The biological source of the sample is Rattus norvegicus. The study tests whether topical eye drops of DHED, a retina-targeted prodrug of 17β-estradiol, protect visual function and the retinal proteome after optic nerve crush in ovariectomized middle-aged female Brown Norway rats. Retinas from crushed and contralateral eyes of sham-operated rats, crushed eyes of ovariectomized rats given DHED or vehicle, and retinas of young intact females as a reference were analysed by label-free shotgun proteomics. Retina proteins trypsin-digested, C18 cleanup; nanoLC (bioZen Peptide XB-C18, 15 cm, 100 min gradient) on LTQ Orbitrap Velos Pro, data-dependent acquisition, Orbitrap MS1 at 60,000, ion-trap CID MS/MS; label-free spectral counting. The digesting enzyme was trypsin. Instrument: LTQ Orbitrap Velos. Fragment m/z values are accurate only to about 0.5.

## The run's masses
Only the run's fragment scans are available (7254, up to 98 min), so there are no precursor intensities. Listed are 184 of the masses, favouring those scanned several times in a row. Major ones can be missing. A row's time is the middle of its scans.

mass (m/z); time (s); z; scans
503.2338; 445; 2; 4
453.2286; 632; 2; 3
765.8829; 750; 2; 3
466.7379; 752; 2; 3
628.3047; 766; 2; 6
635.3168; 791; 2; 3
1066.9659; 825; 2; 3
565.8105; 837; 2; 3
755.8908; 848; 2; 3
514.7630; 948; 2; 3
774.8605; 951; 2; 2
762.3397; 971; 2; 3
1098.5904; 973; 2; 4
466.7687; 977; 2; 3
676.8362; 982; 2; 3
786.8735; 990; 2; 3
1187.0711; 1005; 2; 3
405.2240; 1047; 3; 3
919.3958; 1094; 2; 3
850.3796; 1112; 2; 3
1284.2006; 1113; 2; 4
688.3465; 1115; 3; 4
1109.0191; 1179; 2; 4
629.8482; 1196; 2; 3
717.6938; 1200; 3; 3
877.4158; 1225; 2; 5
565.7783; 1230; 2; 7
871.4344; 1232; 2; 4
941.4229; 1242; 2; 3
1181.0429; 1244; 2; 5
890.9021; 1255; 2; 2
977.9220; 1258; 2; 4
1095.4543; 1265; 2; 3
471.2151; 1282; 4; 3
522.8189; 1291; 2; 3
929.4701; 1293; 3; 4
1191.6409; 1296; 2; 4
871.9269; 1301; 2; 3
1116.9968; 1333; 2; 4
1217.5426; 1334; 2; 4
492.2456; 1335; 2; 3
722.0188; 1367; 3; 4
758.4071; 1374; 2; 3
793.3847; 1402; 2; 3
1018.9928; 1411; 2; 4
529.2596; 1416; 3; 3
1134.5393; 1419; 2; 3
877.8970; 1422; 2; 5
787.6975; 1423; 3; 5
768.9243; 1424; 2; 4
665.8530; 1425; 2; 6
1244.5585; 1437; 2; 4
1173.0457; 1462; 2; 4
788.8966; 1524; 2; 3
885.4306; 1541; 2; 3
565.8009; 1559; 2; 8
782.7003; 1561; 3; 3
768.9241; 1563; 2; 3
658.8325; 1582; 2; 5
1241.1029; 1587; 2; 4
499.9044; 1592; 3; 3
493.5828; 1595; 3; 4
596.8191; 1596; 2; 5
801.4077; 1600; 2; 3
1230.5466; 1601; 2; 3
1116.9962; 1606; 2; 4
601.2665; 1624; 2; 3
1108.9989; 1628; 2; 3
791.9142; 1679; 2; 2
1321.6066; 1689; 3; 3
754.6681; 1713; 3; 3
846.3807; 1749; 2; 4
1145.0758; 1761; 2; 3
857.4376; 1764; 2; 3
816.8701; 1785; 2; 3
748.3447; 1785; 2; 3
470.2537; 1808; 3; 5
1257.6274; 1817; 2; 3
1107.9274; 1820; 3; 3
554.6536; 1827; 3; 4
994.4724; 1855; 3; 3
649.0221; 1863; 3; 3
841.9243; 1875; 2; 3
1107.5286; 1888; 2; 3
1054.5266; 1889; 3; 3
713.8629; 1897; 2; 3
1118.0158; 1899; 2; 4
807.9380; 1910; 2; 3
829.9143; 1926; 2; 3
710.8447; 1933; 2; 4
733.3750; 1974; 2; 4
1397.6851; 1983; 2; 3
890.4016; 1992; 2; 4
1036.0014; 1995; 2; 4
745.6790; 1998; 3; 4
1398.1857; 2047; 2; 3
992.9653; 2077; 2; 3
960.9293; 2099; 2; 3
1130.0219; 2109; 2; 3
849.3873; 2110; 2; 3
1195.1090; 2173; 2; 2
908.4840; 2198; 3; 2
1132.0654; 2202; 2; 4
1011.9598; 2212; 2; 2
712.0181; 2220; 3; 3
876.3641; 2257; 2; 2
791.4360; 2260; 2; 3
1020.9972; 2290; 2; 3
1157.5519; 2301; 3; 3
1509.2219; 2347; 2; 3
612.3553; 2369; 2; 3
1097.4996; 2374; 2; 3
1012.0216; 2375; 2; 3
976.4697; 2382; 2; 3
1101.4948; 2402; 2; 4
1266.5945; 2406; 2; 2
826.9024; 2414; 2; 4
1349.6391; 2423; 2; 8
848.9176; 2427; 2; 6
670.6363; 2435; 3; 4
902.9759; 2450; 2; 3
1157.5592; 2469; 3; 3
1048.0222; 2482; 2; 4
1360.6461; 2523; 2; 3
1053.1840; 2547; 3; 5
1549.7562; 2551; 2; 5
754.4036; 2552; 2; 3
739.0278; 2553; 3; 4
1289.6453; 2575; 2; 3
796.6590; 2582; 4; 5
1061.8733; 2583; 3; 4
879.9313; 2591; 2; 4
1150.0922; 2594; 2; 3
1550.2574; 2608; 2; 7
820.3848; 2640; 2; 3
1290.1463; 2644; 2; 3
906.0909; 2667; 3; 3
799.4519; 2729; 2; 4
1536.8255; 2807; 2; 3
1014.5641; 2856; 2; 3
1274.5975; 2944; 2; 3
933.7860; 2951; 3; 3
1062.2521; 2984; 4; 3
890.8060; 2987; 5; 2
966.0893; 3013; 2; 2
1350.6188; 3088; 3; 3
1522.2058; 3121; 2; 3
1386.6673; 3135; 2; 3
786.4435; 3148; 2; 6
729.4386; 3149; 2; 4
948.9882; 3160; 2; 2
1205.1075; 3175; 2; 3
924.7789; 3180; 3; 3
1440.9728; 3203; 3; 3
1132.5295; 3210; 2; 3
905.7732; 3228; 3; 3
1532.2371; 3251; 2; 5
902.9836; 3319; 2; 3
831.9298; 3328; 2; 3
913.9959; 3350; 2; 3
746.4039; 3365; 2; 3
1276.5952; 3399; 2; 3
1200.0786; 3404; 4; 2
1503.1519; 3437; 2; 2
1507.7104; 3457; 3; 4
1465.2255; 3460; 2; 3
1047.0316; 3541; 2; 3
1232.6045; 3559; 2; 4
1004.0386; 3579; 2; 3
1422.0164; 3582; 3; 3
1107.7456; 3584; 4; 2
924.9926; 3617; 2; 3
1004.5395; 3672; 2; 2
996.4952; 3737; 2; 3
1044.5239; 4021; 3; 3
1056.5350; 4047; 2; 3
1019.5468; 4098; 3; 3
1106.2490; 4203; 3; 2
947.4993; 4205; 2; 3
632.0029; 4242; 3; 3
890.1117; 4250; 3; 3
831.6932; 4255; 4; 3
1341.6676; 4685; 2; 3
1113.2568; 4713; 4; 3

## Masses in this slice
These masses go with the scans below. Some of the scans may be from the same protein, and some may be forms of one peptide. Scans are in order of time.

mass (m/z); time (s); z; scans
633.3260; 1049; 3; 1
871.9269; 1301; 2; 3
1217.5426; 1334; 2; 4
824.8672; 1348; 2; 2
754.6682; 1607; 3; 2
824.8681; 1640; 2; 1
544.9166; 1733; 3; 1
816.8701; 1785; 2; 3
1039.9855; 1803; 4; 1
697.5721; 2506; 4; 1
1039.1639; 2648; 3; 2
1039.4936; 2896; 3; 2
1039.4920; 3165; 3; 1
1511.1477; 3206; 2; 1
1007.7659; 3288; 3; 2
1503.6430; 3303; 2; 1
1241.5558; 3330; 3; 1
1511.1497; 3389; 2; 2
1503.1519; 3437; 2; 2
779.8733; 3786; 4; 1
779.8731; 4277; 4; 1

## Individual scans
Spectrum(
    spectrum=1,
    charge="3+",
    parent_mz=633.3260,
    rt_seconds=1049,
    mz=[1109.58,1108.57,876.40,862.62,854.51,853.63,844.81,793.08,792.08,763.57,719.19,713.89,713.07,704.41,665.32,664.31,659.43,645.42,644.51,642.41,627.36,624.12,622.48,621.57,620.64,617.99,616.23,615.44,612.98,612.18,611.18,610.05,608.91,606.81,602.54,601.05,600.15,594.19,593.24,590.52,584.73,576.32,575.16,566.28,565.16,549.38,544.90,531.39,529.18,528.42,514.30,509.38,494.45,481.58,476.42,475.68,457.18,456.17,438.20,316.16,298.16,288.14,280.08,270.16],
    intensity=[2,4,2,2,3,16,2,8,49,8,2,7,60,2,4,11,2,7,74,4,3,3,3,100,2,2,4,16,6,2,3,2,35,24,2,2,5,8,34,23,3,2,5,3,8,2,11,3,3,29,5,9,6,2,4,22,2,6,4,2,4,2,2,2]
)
Peaks accounted for: [(531.39, "y4"), (494.45, "y8++"), (544.90, "y9++ +T"), (608.91, "y10++ +Q"), (644.51, "y11++ +A"), (713.07, "y12++ +H"), (475.68, "y12+++"), (763.57, "y13++ +T"), (509.38, "y13+++"), (792.08, "y14++ +G"), (528.42, "y14+++"), (590.52, "y15+++ +W"), (316.16, "b2 +EW"), (611.18, "b5 +GTH"), (862.62, "b15++"), (514.30, "y4-NH3"), (642.41, "y5-NH3"), (298.16, "b2-H2O"), (593.24, "b5-H2O"), (664.31, "b6-H2O"), (853.63, "b15-H2O++"), (594.19, "b5-H2O 13C"), (665.32, "b6-H2O 13C")]
Best hit: EWGTHAQTSQIQSIRR
Certainty: 0.99
From: Beta-crystallin A3 (Cryba1, P14881)

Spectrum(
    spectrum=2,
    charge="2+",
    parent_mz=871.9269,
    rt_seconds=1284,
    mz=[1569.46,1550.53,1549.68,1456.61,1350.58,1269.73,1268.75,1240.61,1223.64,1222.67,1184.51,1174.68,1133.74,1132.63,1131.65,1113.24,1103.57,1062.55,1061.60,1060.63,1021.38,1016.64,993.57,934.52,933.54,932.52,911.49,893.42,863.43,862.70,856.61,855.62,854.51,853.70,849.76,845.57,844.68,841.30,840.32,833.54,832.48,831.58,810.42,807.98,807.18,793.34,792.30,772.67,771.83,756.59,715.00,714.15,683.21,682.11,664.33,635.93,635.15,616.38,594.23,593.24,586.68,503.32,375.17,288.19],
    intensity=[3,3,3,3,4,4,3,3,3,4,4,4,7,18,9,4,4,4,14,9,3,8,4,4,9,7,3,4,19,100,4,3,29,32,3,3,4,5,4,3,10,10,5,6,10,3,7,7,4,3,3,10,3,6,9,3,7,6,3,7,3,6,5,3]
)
Peaks accounted for: [(375.17, "y3 +SIR"), (503.32, "y4 +Q"), (616.38, "y5 +I"), (832.48, "y7 +SQ[+0.9840]"), (933.54, "y8 +T"), (1061.60, "y9 +Q"), (1132.63, "y10 +A"), (1269.73, "y11 +H"), (714.15, "y13++ +GT"), (807.18, "y14++ +W"), (810.42, "b7"), (911.49, "b8 +T"), (1240.61, "b11 +SQ[+0.9840]I"), (593.24, "b5-H2O"), (664.33, "b6-H2O"), (792.30, "b7-H2O"), (893.42, "b8-H2O"), (1222.67, "b11-H2O"), (1350.58, "b12-H2O"), (862.70, "p-H2O++"), (833.54, "y7 13C"), (934.52, "y8 13C"), (1062.55, "y9 13C"), (1133.74, "y10 13C")]
Best hit: EWGTHAQTSQ[+0.9840]IQSIR
Certainty: 0.95
From: Beta-crystallin A3 (Cryba1, P14881)

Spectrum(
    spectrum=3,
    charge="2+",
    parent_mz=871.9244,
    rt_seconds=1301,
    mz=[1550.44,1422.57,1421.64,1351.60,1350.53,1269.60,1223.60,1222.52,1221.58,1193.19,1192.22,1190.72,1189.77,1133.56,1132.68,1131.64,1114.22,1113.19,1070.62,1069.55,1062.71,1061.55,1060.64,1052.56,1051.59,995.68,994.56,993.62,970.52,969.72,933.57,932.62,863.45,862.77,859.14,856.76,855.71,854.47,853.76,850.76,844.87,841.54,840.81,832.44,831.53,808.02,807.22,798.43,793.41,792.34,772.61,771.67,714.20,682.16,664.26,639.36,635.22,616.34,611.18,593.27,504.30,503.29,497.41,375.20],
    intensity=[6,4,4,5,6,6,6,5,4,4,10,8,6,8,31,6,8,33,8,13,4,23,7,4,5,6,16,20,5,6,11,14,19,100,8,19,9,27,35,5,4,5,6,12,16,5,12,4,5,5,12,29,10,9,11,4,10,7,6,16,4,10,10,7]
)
Same precursor as scan 2 and at about the same time. A modification may sit on another residue here, which would move the fragments between the two sites. Recurring here: scan 2's y3, y4, y5, y9, y10 and y11.
Peaks accounted for: [(375.20, "y3 +SIR"), (503.29, "y4 +Q"), (616.34, "y5 +I"), (831.53, "y7 +SQ"), (932.62, "y8 +T"), (1061.55, "y9 +Q[+0.9840]"), (1132.68, "y10 +A"), (1269.60, "y11 +H"), (611.18, "b5"), (682.16, "b6 +A"), (593.27, "b5-H2O"), (664.26, "b6-H2O"), (793.41, "b7-H2O"), (1222.52, "b11-H2O"), (1223.60, "b11-NH3"), (1350.53, "b12-H2O"), (862.77, "p-H2O++"), (504.30, "y4 13C"), (933.57, "y8 13C"), (1062.71, "y9 13C"), (1133.56, "y10 13C")]
Best hit: EWGTHAQ[+0.9840]TSQIQSIR
Certainty: 0.55
Other possibilities: EWGTHAQTSQ[+0.9840]IQSIR - 0.40
Positional isomers that this scan does not fully resolve.
From: Beta-crystallin A3 (Cryba1, P14881)

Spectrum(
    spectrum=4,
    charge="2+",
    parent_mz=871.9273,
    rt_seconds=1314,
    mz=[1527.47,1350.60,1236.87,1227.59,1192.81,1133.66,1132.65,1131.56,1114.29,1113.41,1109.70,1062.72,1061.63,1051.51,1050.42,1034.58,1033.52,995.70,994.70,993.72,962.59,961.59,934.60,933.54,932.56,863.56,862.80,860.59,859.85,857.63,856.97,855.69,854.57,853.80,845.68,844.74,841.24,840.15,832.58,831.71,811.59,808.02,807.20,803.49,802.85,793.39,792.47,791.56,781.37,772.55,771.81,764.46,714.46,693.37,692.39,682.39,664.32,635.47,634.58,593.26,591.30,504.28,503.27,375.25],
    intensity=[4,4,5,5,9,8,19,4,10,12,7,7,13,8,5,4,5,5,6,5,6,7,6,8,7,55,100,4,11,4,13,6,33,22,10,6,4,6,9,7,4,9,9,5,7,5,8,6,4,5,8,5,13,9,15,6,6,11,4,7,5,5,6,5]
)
Peaks accounted for: [(375.25, "y3 +SIR"), (832.58, "y7"), (933.54, "y8 +T"), (1061.63, "y9 +Q"), (1132.65, "y10 +A"), (635.47, "y11++ +H"), (714.46, "y13++ +GT"), (682.39, "b6"), (593.26, "b5-H2O"), (664.32, "b6-H2O"), (792.47, "b7-H2O"), (1350.60, "b12-H2O"), (862.80, "p-H2O++"), (934.60, "y8 13C"), (1062.72, "y9 13C"), (1133.66, "y10 13C")]
Best hit: EWGTHAQTSQIQ[+0.9840]SIR
Certainty: 0.35
Other possibilities: EWGTHAQTSQ[+0.9840]IQSIR - 0.30; EWGTHAQ[+0.9840]TSQIQSIR - 0.30
Positional isomers that this scan does not fully resolve.
From: Beta-crystallin A3 (Cryba1, P14881)

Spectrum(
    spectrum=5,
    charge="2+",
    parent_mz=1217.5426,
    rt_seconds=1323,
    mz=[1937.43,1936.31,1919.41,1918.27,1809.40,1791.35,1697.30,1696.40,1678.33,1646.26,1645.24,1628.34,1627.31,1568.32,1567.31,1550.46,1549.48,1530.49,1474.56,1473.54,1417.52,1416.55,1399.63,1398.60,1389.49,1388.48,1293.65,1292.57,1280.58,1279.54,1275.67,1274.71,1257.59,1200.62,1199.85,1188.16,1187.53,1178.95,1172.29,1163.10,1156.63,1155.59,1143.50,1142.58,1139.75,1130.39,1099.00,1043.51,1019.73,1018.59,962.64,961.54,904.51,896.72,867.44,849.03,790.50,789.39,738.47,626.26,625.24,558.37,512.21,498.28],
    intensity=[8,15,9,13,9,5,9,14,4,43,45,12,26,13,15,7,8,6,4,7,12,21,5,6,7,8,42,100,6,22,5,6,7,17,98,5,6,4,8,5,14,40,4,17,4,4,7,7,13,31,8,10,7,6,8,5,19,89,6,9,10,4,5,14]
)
Peaks accounted for: [(498.28, "y3 +HWR"), (789.39, "y5 +YK"), (904.51, "y6 +D"), (961.54, "y7 +G"), (1018.59, "y8 +G"), (1155.59, "y9 +H"), (1292.57, "y10 +H"), (1696.40, "y13 +EC[+57.0215]D"), (849.03, "y13++"), (1043.51, "y16++ +YIL"), (512.21, "b4"), (625.24, "b5 +I"), (738.47, "b6 +L"), (867.44, "b7 +E"), (1142.58, "b9 +C[+57.0215]D"), (1279.54, "b10 +H"), (1416.55, "b11 +H"), (1473.54, "b12 +G"), (1530.49, "b13 +G"), (1274.71, "y10-H2O"), (1549.48, "y12-H2O"), (1398.60, "b11-H2O"), (1388.48, "a11"), (790.50, "y5 13C"), (1019.73, "y8 13C"), (1143.50, "b9 13C"), (1156.63, "y9 13C"), (1280.58, "b10 13C"), (1293.65, "y10 13C"), (1417.52, "b11 13C"), (1474.56, "b12 13C"), (1550.46, "y12-H2O 13C"), (1697.30, "y13 13C")]
Best hit: GYQYILEC[+57.0215]DHHGGDYKHWR
Certainty: 0.99
From: Beta-crystallin A3 (Cryba1, P14881)

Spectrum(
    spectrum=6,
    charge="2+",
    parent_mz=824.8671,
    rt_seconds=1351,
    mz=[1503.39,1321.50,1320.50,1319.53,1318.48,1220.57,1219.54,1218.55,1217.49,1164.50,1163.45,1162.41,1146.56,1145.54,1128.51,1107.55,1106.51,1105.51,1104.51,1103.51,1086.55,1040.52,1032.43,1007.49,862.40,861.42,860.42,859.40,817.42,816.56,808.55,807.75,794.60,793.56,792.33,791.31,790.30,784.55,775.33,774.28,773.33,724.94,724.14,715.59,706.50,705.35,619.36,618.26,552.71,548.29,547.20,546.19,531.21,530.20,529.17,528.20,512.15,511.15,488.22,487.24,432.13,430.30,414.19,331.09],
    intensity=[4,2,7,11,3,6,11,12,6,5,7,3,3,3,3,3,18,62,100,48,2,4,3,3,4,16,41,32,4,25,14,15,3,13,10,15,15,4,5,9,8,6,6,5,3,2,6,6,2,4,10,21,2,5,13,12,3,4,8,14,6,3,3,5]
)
Peaks accounted for: [(487.24, "y4"), (618.26, "y5 +M"), (705.35, "y6 +S"), (859.40, "y8 +PG"), (1103.51, "y10 +PM[+15.9949]"), (1217.49, "y11 +N"), (331.09, "b3 +MAQ"), (432.13, "b4 +T"), (546.19, "b5 +N"), (790.30, "b7 +PM[+15.9949]"), (1162.41, "b11"), (1086.55, "y10-NH3"), (414.19, "b4-H2O"), (528.20, "b5-H2O"), (529.17, "b5-NH3"), (773.33, "b7-NH3"), (1145.54, "b11-NH3"), (530.20, "b5-NH3 13C")]
Best hit: MAQTNPM[+15.9949]PGSMGPWK
Certainty: 0.99
From: Beta-crystallin A3 (Cryba1, P14881)

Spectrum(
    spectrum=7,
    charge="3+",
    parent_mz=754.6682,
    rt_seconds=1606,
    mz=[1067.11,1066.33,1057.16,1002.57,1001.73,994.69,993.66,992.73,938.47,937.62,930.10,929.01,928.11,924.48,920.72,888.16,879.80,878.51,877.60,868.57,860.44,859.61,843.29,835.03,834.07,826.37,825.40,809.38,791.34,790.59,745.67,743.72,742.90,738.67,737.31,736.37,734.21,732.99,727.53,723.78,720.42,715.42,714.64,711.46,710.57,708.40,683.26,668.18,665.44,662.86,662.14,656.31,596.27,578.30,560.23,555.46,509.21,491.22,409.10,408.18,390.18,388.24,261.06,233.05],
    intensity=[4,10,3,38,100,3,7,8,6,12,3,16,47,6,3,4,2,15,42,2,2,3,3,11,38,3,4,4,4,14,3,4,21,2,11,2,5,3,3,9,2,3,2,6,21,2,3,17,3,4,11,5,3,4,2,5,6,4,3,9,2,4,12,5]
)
Peaks accounted for: [(388.24, "y3 +NVR"), (737.31, "y6 +SFD"), (555.46, "y9++ +SER"), (710.57, "y12++ +PNV"), (790.59, "y13++ +C[+57.0215]"), (834.07, "y14++ +S"), (877.60, "y15++ +S"), (928.11, "y16++ +T"), (1001.73, "y17++ +F"), (668.18, "y17+++"), (1066.33, "y18++ +E"), (261.06, "b2 +ME"), (408.18, "b3 +F"), (509.21, "b4 +T"), (596.27, "b5 +S"), (683.26, "b6 +S"), (843.29, "b7 +C[+57.0215]"), (390.18, "b3-H2O"), (491.22, "b4-H2O"), (578.30, "b5-H2O"), (233.05, "a2"), (662.14, "y11++ or y17-H2O+++"), (409.10, "b3 13C")]
Best hit: MEFTSSC[+57.0215]PNVSERSFDNVR
Certainty: 0.99
From: Beta-crystallin A3 (Cryba1, P14881)

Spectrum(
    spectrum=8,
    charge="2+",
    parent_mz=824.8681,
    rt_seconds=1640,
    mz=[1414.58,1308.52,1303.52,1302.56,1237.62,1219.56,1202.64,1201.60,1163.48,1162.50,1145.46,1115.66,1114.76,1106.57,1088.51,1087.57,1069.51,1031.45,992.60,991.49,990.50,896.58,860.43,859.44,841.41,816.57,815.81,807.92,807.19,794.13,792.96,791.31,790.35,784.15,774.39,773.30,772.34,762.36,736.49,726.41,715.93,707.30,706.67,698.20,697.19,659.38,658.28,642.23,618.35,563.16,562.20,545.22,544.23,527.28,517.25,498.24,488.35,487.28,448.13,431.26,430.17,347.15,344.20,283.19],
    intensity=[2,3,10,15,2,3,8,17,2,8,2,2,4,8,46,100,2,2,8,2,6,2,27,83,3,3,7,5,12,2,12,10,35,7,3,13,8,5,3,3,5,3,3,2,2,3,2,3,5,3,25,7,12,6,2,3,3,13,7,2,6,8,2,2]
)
The same precursor as scan 6, but 5 min later. A modification may sit on another residue here, which would move the fragments between the two sites. Recurring here: scan 6's b7, b11, y4, y5 and y8.
Peaks accounted for: [(487.28, "y4"), (618.35, "y5 +M"), (859.44, "y8 +PGS"), (990.50, "y9 +M"), (1087.57, "y10 +P"), (1201.60, "y11 +N"), (1302.56, "y12 +T"), (715.93, "y13++ +Q"), (347.15, "b3 +M[+15.9949]AQ"), (448.13, "b4 +T"), (562.20, "b5 +N"), (659.38, "b6 +P"), (790.35, "b7 +M"), (1031.45, "b10 +PGS"), (1162.50, "b11 +M"), (1219.56, "b12 +G"), (841.41, "y8-H2O"), (1069.51, "y10-H2O"), (544.23, "b5-H2O"), (642.23, "b6-NH3"), (772.34, "b7-H2O"), (773.30, "b7-NH3"), (1145.46, "b11-NH3"), (488.35, "y4 13C"), (563.16, "b5 13C"), (774.39, "b7-NH3 13C"), (791.31, "b7 13C"), (860.43, "y8 13C"), (991.49, "y9 13C"), (1088.51, "y10 13C"), (1163.48, "b11 13C"), (1202.64, "y11 13C"), (1303.52, "y12 13C")]
Best hit: M[+15.9949]AQTNPMPGSMGPWK
Certainty: 0.99
From: Beta-crystallin A3 (Cryba1, P14881)

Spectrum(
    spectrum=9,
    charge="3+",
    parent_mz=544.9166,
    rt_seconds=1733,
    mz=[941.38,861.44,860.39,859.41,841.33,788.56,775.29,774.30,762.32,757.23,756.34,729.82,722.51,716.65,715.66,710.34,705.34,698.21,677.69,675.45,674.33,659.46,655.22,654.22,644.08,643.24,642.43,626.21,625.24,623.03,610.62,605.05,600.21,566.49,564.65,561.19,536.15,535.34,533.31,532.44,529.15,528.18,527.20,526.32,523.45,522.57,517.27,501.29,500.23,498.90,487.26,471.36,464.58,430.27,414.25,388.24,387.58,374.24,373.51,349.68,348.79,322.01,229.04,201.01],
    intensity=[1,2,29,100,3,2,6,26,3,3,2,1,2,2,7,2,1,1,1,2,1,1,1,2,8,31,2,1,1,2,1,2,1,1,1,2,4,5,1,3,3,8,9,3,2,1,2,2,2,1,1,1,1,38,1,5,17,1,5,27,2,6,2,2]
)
Against scan 8, this peptide measures about 15.99 Da lighter. The peaks in common include that scan's y8. Moved by the same mass: that scan's b6 to 643.24, b7 to 774.30.
Peaks accounted for: [(430.27, "y3 +PWK"), (762.32, "y7"), (859.41, "y8 +P"), (643.24, "b6"), (774.30, "b7 +M"), (387.58, "b7++"), (535.34, "y10-H2O++"), (757.23, "b7-NH3"), (644.08, "b6 13C"), (775.29, "b7 13C"), (860.39, "y8 13C")]
Best hit: MAQTNPMPGSMGPWK
Certainty: 0.99
From: Beta-crystallin A3 (Cryba1, P14881)

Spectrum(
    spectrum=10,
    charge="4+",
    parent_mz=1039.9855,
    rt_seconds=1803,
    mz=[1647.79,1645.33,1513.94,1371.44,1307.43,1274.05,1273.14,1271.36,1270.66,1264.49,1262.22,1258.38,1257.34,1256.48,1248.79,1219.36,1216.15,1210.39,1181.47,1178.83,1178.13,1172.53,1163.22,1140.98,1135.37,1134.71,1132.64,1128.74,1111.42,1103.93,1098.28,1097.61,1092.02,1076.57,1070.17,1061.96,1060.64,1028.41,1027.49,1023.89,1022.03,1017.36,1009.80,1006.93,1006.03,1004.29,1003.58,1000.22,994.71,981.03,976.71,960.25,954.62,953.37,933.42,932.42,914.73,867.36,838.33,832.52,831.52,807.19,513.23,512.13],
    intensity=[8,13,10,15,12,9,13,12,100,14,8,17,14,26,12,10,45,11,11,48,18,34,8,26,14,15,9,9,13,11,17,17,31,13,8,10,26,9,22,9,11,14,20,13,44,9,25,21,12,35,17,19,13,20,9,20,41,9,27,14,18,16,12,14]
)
Peaks accounted for: [(831.52, "y7"), (932.42, "y8 +T"), (1060.64, "y9 +Q"), (807.19, "y14++"), (1111.42, "y18++"), (838.33, "y20+++ +YK"), (1371.44, "y23++ +GGD"), (914.73, "y23+++"), (1006.03, "y25+++ +HH"), (1216.15, "y30+++"), (1270.66, "y31+++ +Y"), (512.13, "b4"), (867.36, "b7 +ILE"), (1027.49, "b8 +C[+57.0215]"), (1273.14, "b20++"), (1513.94, "b24++"), (1181.47, "b29+++"), (933.42, "y8 13C"), (1028.41, "b8 13C")]
Best hit: GYQYILEC[+57.0215]DHHGGDYKHWREWGTHAQTSQIQSIR
Certainty: 0.99
From: Beta-crystallin A3 (Cryba1, P14881)

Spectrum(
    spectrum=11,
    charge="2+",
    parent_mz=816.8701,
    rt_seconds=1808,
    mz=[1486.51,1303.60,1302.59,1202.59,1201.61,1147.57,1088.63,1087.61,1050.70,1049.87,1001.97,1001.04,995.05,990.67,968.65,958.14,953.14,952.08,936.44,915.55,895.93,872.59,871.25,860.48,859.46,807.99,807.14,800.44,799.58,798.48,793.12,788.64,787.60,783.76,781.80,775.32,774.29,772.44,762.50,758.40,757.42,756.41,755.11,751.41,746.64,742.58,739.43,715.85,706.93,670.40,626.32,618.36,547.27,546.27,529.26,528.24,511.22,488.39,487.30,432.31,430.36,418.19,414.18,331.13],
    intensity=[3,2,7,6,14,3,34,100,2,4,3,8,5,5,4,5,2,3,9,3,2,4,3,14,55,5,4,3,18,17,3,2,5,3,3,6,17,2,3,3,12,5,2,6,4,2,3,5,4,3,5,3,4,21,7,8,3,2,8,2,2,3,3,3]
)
The same neutral mass as scan 9, in a different charge state. Shared peaks include that scan's b7, y7 and y8.
Peaks accounted for: [(487.30, "y4"), (618.36, "y5 +M"), (762.50, "y7 +GS"), (859.46, "y8 +P"), (1087.61, "y10 +PM"), (1201.61, "y11 +N"), (1302.59, "y12 +T"), (715.85, "y13++ +Q"), (751.41, "y14++ +A"), (331.13, "b3 +MAQ"), (432.31, "b4 +T"), (546.27, "b5 +N"), (774.29, "b7 +PM"), (414.18, "b4-H2O"), (528.24, "b5-H2O"), (626.32, "b6-NH3"), (756.41, "b7-H2O"), (757.42, "b7-NH3"), (807.99, "p-H2O++"), (488.39, "y4 13C"), (547.27, "b5 13C"), (758.40, "b7-NH3 13C"), (775.32, "b7 13C"), (860.48, "y8 13C"), (1088.63, "y10 13C"), (1202.59, "y11 13C"), (1303.60, "y12 13C")]
Best hit: MAQTNPMPGSMGPWK
Certainty: 0.99
From: Beta-crystallin A3 (Cryba1, P14881)

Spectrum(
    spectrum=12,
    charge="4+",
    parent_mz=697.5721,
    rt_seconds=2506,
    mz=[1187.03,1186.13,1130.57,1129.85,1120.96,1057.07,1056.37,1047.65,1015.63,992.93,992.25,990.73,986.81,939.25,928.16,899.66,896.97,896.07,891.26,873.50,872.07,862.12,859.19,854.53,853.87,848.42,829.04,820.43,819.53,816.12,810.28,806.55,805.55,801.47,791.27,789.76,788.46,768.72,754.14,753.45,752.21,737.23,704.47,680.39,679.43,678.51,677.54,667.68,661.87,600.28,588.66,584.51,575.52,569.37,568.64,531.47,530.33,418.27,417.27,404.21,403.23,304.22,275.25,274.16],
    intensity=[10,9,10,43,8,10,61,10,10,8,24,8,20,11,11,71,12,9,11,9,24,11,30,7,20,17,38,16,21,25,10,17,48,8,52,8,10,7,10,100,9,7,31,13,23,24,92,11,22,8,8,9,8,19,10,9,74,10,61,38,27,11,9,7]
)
Peaks accounted for: [(304.22, "y2 +ER"), (417.27, "y3 +L"), (530.33, "y4 +I"), (677.54, "y5 +F"), (805.55, "y6 +Q"), (403.23, "y6++"), (990.73, "y8 +GQ"), (986.81, "y16++"), (853.87, "y21+++"), (896.97, "y22+++ +E"), (873.50, "b8"), (819.53, "b14++"), (899.66, "b15++ +C[+57.0215]"), (928.16, "b16++ +G"), (992.25, "b17++ +Q"), (1056.37, "b18++ +Q"), (1129.85, "b19++ +F"), (1186.13, "b20++ +I"), (788.46, "y6-NH3 or a7"), (418.27, "y3 13C"), (531.47, "y4 13C"), (678.51, "y5 13C"), (806.55, "y6 13C")]
Best hit: VEC[+57.0215]GAWIGYEHTSFC[+57.0215]GQQFILER
Certainty: 0.99
From: Beta-crystallin A3 (Cryba1, P14881)

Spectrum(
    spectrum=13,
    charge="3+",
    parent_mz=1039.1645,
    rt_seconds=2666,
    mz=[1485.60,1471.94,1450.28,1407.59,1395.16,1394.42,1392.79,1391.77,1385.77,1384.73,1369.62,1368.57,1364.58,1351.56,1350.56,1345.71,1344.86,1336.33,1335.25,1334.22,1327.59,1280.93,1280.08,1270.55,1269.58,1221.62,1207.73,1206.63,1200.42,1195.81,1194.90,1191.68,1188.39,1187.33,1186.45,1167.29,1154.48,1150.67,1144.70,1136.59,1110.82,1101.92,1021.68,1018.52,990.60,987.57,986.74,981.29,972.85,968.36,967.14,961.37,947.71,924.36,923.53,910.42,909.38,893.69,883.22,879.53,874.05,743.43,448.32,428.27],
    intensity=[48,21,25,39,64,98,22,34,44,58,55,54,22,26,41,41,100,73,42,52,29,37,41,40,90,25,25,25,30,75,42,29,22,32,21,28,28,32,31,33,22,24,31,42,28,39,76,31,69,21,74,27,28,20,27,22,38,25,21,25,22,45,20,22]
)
Compared with scan 12, this peptide measures about 328.21 Da heavier. The peaks in common include scan 12's y8 and y16++. Shifted by that mass, divided by the ion's charge: that scan's b20++ to 1350.56 (b23++ here).
Peaks accounted for: [(990.60, "y8"), (1150.67, "y9 +C[+57.0215]"), (1384.73, "y11 +SF"), (1485.60, "y12 +T"), (743.43, "y12++"), (986.74, "y16++"), (1200.42, "y20++"), (1280.08, "y21++ +C[+57.0215]"), (1344.86, "y22++ +E"), (1394.42, "y23++ +V"), (972.85, "y24+++ +K"), (428.27, "b4"), (1144.70, "b10"), (1364.58, "b12 +GY"), (1350.56, "b23++"), (981.29, "b25+++ +LE"), (1385.77, "y11 13C")]
Best hit: SLKVEC[+57.0215]GAWIGYEHTSFC[+57.0215]GQQFILER
Certainty: 0.90
From: Beta-crystallin A3 (Cryba1, P14881)

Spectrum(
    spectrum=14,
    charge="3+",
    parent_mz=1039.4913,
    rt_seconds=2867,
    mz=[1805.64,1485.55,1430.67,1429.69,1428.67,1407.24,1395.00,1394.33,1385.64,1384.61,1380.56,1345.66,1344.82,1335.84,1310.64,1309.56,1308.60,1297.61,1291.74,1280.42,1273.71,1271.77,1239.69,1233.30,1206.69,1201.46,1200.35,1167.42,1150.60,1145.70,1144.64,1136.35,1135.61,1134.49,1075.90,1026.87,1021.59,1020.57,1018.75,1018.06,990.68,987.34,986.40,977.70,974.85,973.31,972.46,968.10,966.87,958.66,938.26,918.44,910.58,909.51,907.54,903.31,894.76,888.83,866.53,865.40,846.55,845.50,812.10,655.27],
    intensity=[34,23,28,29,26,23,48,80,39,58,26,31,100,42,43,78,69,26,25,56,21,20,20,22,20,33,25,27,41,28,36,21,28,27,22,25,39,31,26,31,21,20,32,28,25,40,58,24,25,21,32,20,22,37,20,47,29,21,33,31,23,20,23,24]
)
Peaks accounted for: [(990.68, "y8"), (1150.60, "y9 +C[+57.0215]"), (1297.61, "y10 +F"), (1384.61, "y11 +S"), (1485.55, "y12 +T"), (812.10, "y13++ +H"), (986.40, "y16++ +GYE"), (1136.35, "y18++ +WI"), (1200.35, "y20++ +GA"), (1280.42, "y21++ +C[+57.0215]"), (1344.82, "y22++ +E"), (1394.33, "y23++ +V"), (845.50, "b8"), (1144.64, "b10 +WI"), (1201.46, "b11 +G"), (866.53, "b15++"), (938.26, "b24+++"), (972.46, "y24+++ or y8-H2O"), (1145.70, "b10 13C"), (1385.64, "y11 13C")]
Best hit: SLKVEC[+57.0215]GAWIGYEHTSFC[+57.0215]GQQFILER as its M+1 isotope
Certainty: 0.40
From: Beta-crystallin A3 (Cryba1, P14881), if the peptide is right

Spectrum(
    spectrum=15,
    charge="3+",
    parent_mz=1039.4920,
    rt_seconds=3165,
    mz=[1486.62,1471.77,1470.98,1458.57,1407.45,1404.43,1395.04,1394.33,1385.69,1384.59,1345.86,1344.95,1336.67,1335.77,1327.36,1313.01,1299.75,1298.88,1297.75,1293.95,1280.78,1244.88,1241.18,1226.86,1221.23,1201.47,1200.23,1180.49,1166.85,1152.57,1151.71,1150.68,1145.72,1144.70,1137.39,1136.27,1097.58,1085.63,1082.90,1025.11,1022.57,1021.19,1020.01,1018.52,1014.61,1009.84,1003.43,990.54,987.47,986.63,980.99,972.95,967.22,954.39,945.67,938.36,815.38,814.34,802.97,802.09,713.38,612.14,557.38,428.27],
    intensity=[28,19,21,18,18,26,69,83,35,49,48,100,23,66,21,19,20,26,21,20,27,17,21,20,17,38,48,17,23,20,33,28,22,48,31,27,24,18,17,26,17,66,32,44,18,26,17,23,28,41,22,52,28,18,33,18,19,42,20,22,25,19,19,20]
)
Peaks accounted for: [(1151.71, "y9"), (1298.88, "y10 +F"), (1486.62, "y12 +TS"), (1280.78, "y21++"), (1344.95, "y22++ +E"), (1395.04, "y23++ +V"), (1458.57, "y24++ +K"), (972.95, "y24+++"), (428.27, "b4"), (557.38, "b5 +E"), (1144.70, "b10"), (814.34, "b21+++"), (1407.45, "b24++ +FIL"), (1145.72, "b10 13C"), (1152.57, "y9 13C"), (1299.75, "y10 13C")]
Best hit: SLKVEC[+57.0215]GAWIGYEHTSFC[+57.0215]GQ[+0.9840]QFILER
Certainty: 0.25
Other possibilities: SLKVEC[+57.0215]GAWIGYEHTSFC[+57.0215]GQQ[+0.9840]FILER - 0.25; SLKVEC[+57.0215]GAWIGYEHTSFC[+57.0215]GQQFILER as its M+1 isotope - 0.05
From: Beta-crystallin A3 (Cryba1, P14881), if the peptide is right

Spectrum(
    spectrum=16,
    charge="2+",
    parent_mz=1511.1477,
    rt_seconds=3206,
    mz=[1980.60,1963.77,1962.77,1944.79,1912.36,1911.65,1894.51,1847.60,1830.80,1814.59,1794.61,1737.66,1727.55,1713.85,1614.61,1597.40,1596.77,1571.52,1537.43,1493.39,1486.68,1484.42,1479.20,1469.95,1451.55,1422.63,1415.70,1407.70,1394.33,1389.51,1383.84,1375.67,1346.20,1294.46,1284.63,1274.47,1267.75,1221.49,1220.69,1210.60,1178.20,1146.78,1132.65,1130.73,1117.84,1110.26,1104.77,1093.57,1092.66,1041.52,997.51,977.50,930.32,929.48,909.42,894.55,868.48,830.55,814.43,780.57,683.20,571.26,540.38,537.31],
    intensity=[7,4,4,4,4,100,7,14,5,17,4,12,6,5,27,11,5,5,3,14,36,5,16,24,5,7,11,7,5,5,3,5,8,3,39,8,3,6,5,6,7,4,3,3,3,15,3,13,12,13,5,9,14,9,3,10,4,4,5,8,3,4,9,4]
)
Peaks accounted for: [(537.31, "y5"), (780.57, "y7 +NE"), (894.55, "y8 +N"), (1041.52, "y9 +F"), (1284.63, "y11 +GW"), (1415.70, "y12 +M"), (1486.68, "y13 +A"), (1614.61, "y14 +Q"), (1814.59, "y16 +SL"), (1911.65, "y17 +P"), (1110.26, "b8"), (1294.46, "b10 +PS"), (1407.70, "b11 +L"), (1737.66, "b14 +QAM"), (1794.61, "b15 +G"), (1210.60, "y10-NH3"), (1596.77, "y14-H2O"), (540.38, "b4-NH3"), (814.43, "b6-H2O"), (929.48, "b7-H2O"), (930.32, "b7-NH3"), (1093.57, "b8-NH3"), (1389.51, "b11-H2O"), (1962.77, "b16-H2O")]
Best hit: QWEIC[+57.0215]DDYPSLQAMGWFNNEVGSM[+15.9949]K
Certainty: 0.99
From: Beta-crystallin A3 (Cryba1, P14881)

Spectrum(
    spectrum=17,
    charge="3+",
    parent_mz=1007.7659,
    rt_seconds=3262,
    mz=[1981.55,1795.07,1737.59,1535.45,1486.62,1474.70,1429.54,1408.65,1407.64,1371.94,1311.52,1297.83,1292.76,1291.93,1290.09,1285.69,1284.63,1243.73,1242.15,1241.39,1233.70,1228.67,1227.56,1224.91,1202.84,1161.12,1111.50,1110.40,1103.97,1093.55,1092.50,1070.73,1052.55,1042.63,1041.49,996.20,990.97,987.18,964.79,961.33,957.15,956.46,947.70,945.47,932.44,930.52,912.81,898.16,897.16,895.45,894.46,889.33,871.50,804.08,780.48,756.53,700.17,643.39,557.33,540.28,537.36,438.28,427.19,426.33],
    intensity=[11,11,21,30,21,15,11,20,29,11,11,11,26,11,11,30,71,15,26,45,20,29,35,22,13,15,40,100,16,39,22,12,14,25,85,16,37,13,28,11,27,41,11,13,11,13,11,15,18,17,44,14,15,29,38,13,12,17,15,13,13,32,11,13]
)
The same neutral mass as scan 16, at another charge. Recurring here: that scan's b8, b11, y5, y7, y8, y9, y11 and y13.
Peaks accounted for: [(438.28, "y4"), (537.36, "y5 +V"), (780.48, "y7 +NE"), (894.46, "y8 +N"), (1041.49, "y9 +F"), (1227.56, "y10 +W"), (1284.63, "y11 +G"), (1486.62, "y13 +AM"), (956.46, "y17++"), (557.33, "b4"), (1110.40, "b8"), (1407.64, "b11 +PSL"), (804.08, "b13++ +QA"), (990.97, "b16++ +MGW"), (1292.76, "b21++"), (947.70, "y17-H2O++"), (540.28, "b4-NH3"), (1092.50, "b8-H2O"), (895.45, "y8 13C"), (1042.63, "y9 13C"), (1111.50, "b8 13C"), (1228.67, "y10 13C"), (1285.69, "y11 13C"), (1408.65, "b11 13C")]
Best hit: QWEIC[+57.0215]DDYPSLQAMGWFNNEVGSM[+15.9949]K
Certainty: 0.99
From: Beta-crystallin A3 (Cryba1, P14881)

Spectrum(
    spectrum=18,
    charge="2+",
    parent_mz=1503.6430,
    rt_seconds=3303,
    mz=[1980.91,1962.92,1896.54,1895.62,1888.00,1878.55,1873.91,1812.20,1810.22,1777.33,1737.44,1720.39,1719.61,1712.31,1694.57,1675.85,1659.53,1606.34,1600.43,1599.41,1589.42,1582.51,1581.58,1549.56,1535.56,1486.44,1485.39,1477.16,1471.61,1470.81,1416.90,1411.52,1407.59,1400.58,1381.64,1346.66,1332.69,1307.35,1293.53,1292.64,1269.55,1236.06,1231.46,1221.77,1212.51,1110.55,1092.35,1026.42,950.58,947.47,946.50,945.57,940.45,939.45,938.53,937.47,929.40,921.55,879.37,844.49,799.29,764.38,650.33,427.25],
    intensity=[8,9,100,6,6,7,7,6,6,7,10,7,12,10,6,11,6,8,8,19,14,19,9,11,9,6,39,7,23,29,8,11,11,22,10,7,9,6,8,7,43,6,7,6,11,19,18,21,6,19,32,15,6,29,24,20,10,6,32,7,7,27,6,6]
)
Compared with scan 17, the neutral mass is about 15.00 Da lighter. Recurring here: that scan's b8 and b11. Shifted by that mass: scan 17's y8 to 879.37, y9 to 1026.42, y10 to 1212.51, y11 to 1269.55, y13 to 1471.61.
Peaks accounted for: [(650.33, "y6"), (764.38, "y7 +N"), (879.37, "y8 +N[+0.9840]"), (1026.42, "y9 +F"), (1212.51, "y10 +W"), (1269.55, "y11 +G"), (1400.58, "y12 +M"), (1471.61, "y13 +A"), (1346.66, "y23++"), (1110.55, "b8"), (1407.59, "b11 +PSL"), (1535.56, "b12 +Q"), (1980.91, "b16"), (1581.58, "y14-H2O"), (427.25, "b3-NH3"), (929.40, "b7-H2O"), (1092.35, "b8-H2O"), (1719.61, "b14-H2O"), (1962.92, "b16-H2O")]
Best hit: QWEIC[+57.0215]DDYPSLQAMGWFN[+0.9840]NEVGSMK
Certainty: 0.85
Other possibilities: QWEIC[+57.0215]DDYPSLQAMGWFNN[+0.9840]EVGSMK - 0.10
Positional isomers that this scan does not fully resolve.
From: Beta-crystallin A3 (Cryba1, P14881)

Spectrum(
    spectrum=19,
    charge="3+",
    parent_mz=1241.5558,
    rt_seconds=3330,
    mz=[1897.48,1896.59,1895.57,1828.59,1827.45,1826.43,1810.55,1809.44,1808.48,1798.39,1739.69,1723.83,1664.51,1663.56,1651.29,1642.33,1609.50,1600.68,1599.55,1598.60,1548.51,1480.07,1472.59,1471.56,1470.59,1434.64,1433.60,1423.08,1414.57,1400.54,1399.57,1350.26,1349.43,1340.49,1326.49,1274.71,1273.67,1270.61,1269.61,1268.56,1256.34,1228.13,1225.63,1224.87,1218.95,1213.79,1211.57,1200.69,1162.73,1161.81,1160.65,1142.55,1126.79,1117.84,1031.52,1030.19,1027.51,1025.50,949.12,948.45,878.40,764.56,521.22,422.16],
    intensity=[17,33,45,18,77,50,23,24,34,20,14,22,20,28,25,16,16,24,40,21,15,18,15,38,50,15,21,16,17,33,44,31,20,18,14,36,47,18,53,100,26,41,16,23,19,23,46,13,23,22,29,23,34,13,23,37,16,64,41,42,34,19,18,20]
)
Peaks accounted for: [(422.16, "y4"), (521.22, "y5 +V"), (878.40, "y8 +NNE"), (1025.50, "y9 +F"), (1211.57, "y10 +W"), (1268.56, "y11 +G"), (1399.57, "y12 +M"), (1470.59, "y13 +A"), (1598.60, "y14 +Q"), (948.45, "y17++ +PSL"), (1030.19, "y18++ +Y"), (1224.87, "y21++ +C[+57.0215]DD"), (1739.69, "y29++"), (1031.52, "b8"), (1273.67, "b10 +EI"), (1433.60, "b11 +C[+57.0215]"), (1663.56, "b13 +DD"), (1126.79, "b18++"), (1256.34, "b21++ +AMG"), (1349.43, "b22++ +W"), (1423.08, "b23++ +F"), (1480.07, "b24++ +N"), (1142.55, "b9-H2O"), (1269.61, "y11 13C"), (1274.71, "b10 13C"), (1400.54, "y12 13C"), (1434.64, "b11 13C"), (1471.56, "y13 13C"), (1664.51, "b13 13C")]
Best hit: ENFIGRQWEIC[+57.0215]DDYPSLQAMGWFNNEVGSMK as its M+1 isotope
Certainty: 0.65
Other possibilities: EN[+0.9840]FIGRQWEIC[+57.0215]DDYPSLQAMGWFNNEVGSMK - 0.25; ENFIGRQWEIC[+57.0215]DDYPSLQ[+0.9840]AMGWFNNEVGSMK - 0.05
A deamidated peptide is hard to tell from a heavier isotope of the unmodified one.
From: Beta-crystallin A3 (Cryba1, P14881)

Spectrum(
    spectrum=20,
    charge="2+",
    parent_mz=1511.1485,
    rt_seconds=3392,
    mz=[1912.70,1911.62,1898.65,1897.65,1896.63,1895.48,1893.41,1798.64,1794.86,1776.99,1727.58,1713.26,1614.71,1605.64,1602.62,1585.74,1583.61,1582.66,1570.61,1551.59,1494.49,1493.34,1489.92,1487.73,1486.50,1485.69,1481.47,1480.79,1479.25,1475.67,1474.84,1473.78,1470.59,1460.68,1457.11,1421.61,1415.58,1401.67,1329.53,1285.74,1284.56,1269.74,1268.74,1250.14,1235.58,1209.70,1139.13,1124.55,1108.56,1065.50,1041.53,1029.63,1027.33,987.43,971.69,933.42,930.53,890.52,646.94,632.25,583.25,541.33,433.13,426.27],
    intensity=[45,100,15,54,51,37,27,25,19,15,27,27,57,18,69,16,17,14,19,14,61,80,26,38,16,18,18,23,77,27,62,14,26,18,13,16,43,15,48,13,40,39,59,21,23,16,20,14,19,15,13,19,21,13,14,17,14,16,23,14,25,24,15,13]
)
Same precursor as scan 16, but 3 min later. Shared peaks include that scan's b15, y9, y11, y12 and y14.
Peaks accounted for: [(1041.53, "y9"), (1284.56, "y11 +GW"), (1415.58, "y12 +M"), (1614.71, "y14 +QA"), (1794.86, "b15"), (426.27, "b3-H2O"), (1285.74, "y11 13C")]
Best hit: QWEIC[+57.0215]DDYPSLQAMGWFNNEVGSM[+15.9949]K
Certainty: 0.85
From: Beta-crystallin A3 (Cryba1, P14881)

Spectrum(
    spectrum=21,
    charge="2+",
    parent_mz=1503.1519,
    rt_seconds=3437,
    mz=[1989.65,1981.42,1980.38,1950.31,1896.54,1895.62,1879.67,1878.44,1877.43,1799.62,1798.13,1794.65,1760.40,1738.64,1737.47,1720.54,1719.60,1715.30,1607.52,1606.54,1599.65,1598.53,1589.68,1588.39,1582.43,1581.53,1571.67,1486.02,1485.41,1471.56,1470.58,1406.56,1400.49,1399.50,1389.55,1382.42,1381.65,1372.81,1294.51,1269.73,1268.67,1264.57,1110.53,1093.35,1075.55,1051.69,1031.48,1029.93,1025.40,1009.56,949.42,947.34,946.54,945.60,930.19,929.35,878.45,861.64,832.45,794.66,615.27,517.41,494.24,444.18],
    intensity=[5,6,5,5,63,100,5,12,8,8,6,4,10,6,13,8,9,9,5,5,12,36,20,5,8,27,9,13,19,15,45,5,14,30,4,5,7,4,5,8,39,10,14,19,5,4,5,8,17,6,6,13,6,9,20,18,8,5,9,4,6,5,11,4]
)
Compared with scan 17, this peptide measures about 15.99 Da lighter. Recurring here: scan 17's b8. Shifted by that mass: scan 17's y8 to 878.45, y9 to 1025.40, y11 to 1268.67, y13 to 1470.58.
Peaks accounted for: [(878.45, "y8"), (1025.40, "y9 +F"), (1268.67, "y11 +GW"), (1399.50, "y12 +M"), (1470.58, "y13 +A"), (1598.53, "y14 +Q"), (1895.62, "y17 +PSL"), (1029.93, "y18++ +Y"), (444.18, "b3 +QWE"), (832.45, "b6 +IC[+57.0215]D"), (947.34, "b7 +D"), (1110.53, "b8 +Y"), (1294.51, "b10 +PS"), (1606.54, "b13 +LQA"), (1737.47, "b14 +M"), (1794.65, "b15 +G"), (1381.65, "y12-H2O"), (1581.53, "y14-NH3"), (929.35, "b7-H2O"), (930.19, "b7-NH3"), (1093.35, "b8-NH3"), (1389.55, "b11-H2O"), (1589.68, "b13-NH3"), (1719.60, "b14-H2O"), (1269.73, "y11 13C"), (1400.49, "y12 13C"), (1471.56, "y13 13C"), (1582.43, "y14-NH3 13C"), (1599.65, "y14 13C"), (1607.52, "b13 13C"), (1738.64, "b14 13C"), (1896.54, "y17 13C")]
Best hit: QWEIC[+57.0215]DDYPSLQAMGWFNNEVGSMK
Certainty: 0.99
From: Beta-crystallin A3 (Cryba1, P14881)

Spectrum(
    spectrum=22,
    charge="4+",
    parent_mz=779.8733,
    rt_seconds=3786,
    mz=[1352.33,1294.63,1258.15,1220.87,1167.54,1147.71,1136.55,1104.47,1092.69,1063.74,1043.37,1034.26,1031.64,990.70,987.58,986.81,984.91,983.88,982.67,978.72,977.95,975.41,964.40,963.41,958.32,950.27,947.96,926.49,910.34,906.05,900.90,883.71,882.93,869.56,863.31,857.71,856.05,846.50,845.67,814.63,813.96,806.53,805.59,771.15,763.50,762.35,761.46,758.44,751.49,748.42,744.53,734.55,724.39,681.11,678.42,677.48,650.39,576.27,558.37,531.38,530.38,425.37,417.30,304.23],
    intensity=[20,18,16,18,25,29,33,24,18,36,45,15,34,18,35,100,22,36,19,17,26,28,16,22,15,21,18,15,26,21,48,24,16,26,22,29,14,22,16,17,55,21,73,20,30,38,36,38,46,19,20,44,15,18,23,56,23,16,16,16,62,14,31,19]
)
Peaks accounted for: [(304.23, "y2 +ER"), (417.30, "y3 +L"), (530.38, "y4 +I"), (677.48, "y5 +F"), (805.59, "y6 +Q"), (990.70, "y8 +GQ"), (958.32, "y15++"), (986.81, "y16++ +G"), (1043.37, "y17++ +I"), (1031.64, "b9"), (910.34, "b16++"), (983.88, "b17++ +F"), (1063.74, "b18++ +C[+57.0215]"), (813.96, "b21+++ +GQQ"), (857.71, "b15-H2O++"), (900.90, "b23+++ or b16-H2O++"), (531.38, "y4 13C"), (678.42, "y5 13C"), (806.53, "y6 13C")]
Best hit: SLKVEC[+57.0215]GAWIGYEHTSFC[+57.0215]GQQFILER as its M+1 isotope
Certainty: 0.15
Other possibilities: SLKVEC[+57.0215]GAWIGYEHTSFC[+57.0215]GQQ[+0.9840]FILER - 0.10; SLKVEC[+57.0215]GAWIGYEHTSFC[+57.0215]GQ[+0.9840]QFILER - 0.10
From: Beta-crystallin A3 (Cryba1, P14881), if the peptide is right

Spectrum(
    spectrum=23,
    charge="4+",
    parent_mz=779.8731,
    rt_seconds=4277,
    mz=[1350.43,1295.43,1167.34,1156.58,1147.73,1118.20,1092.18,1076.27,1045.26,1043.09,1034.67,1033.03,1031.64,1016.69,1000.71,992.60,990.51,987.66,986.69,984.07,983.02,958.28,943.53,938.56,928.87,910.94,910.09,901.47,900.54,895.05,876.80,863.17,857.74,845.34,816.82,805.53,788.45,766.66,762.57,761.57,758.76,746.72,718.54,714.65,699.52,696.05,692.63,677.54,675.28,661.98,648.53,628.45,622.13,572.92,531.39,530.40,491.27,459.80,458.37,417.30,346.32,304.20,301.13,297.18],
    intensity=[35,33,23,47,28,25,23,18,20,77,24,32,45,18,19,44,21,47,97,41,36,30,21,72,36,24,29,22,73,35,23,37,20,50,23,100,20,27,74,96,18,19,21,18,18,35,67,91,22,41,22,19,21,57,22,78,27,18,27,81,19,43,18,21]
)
Peaks accounted for: [(304.20, "y2 +ER"), (417.30, "y3 +L"), (530.40, "y4 +I"), (677.54, "y5 +F"), (805.53, "y6 +Q"), (990.51, "y8 +GQ"), (876.80, "y14++"), (958.28, "y15++ +Y"), (986.69, "y16++ +G"), (1043.09, "y17++ +I"), (696.05, "y17+++"), (845.34, "b8"), (1031.64, "b9 +W"), (572.92, "b10++ +I"), (910.09, "b16++"), (1092.18, "b19++ +FC[+57.0215]G"), (863.17, "b22+++ +QQF"), (1350.43, "b23++ +I"), (900.54, "b23+++"), (938.56, "b24+++ +L"), (788.45, "y6-NH3"), (531.39, "y4 13C")]
Best hit: SLKVEC[+57.0215]GAWIGYEHTSFC[+57.0215]GQQFILER as its M+1 isotope
Certainty: 0.80
From: Beta-crystallin A3 (Cryba1, P14881), if the peptide is right

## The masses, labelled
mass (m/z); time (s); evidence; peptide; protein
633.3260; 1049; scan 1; EWGTHAQTSQIQSIRR; Cryba1
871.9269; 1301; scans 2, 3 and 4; EWGTHAQTSQ[+0.9840]IQSIR; Cryba1
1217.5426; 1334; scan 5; GYQYILEC[+57.0215]DHHGGDYKHWR; Cryba1
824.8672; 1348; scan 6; MAQTNPM[+15.9949]PGSMGPWK; Cryba1
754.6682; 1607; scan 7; MEFTSSC[+57.0215]PNVSERSFDNVR; Cryba1
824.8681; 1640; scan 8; M[+15.9949]AQTNPMPGSMGPWK; Cryba1
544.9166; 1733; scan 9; MAQTNPMPGSMGPWK; Cryba1
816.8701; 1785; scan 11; MAQTNPMPGSMGPWK; Cryba1
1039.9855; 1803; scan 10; GYQYILEC[+57.0215]DHHGGDYKHWREWGTHAQTSQIQSIR; Cryba1
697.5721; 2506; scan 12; VEC[+57.0215]GAWIGYEHTSFC[+57.0215]GQQFILER; Cryba1
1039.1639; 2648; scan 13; SLKVEC[+57.0215]GAWIGYEHTSFC[+57.0215]GQQFILER; Cryba1
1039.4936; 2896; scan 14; SLKVEC[+57.0215]GAWIGYEHTSFC[+57.0215]GQQFILER as its M+1 isotope (only a guess); Cryba1, if the peptide is right
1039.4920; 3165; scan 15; SLKVEC[+57.0215]GAWIGYEHTSFC[+57.0215]GQ[+0.9840]QFILER (only a guess); Cryba1, if the peptide is right
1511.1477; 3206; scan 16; QWEIC[+57.0215]DDYPSLQAMGWFNNEVGSM[+15.9949]K; Cryba1
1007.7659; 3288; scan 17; QWEIC[+57.0215]DDYPSLQAMGWFNNEVGSM[+15.9949]K; Cryba1
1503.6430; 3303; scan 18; QWEIC[+57.0215]DDYPSLQAMGWFN[+0.9840]NEVGSMK (site uncertain); Cryba1
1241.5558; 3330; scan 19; ENFIGRQWEIC[+57.0215]DDYPSLQAMGWFNNEVGSMK as its M+1 isotope (uncertain); Cryba1
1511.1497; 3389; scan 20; QWEIC[+57.0215]DDYPSLQAMGWFNNEVGSM[+15.9949]K; Cryba1
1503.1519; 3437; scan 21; QWEIC[+57.0215]DDYPSLQAMGWFNNEVGSMK; Cryba1
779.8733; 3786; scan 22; SLKVEC[+57.0215]GAWIGYEHTSFC[+57.0215]GQQFILER as its M+1 isotope (only a guess); Cryba1, if the peptide is right
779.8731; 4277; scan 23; SLKVEC[+57.0215]GAWIGYEHTSFC[+57.0215]GQQFILER as its M+1 isotope (uncertain); Cryba1, if the peptide is right

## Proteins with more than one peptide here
- Scans 1, 2, 3, 4, 5, 6, 7, 8, 9, 10, 11, 12, 13, 16, 17, 18, 19, 20 and 21: 10 peptides of Beta-crystallin A3 (Cryba1, P14881). These scans cover residues 18-32, 46-90, 132-162 and 178-212 of its 215 residues. Scans 14, 15, 22 and 23 may belong here too.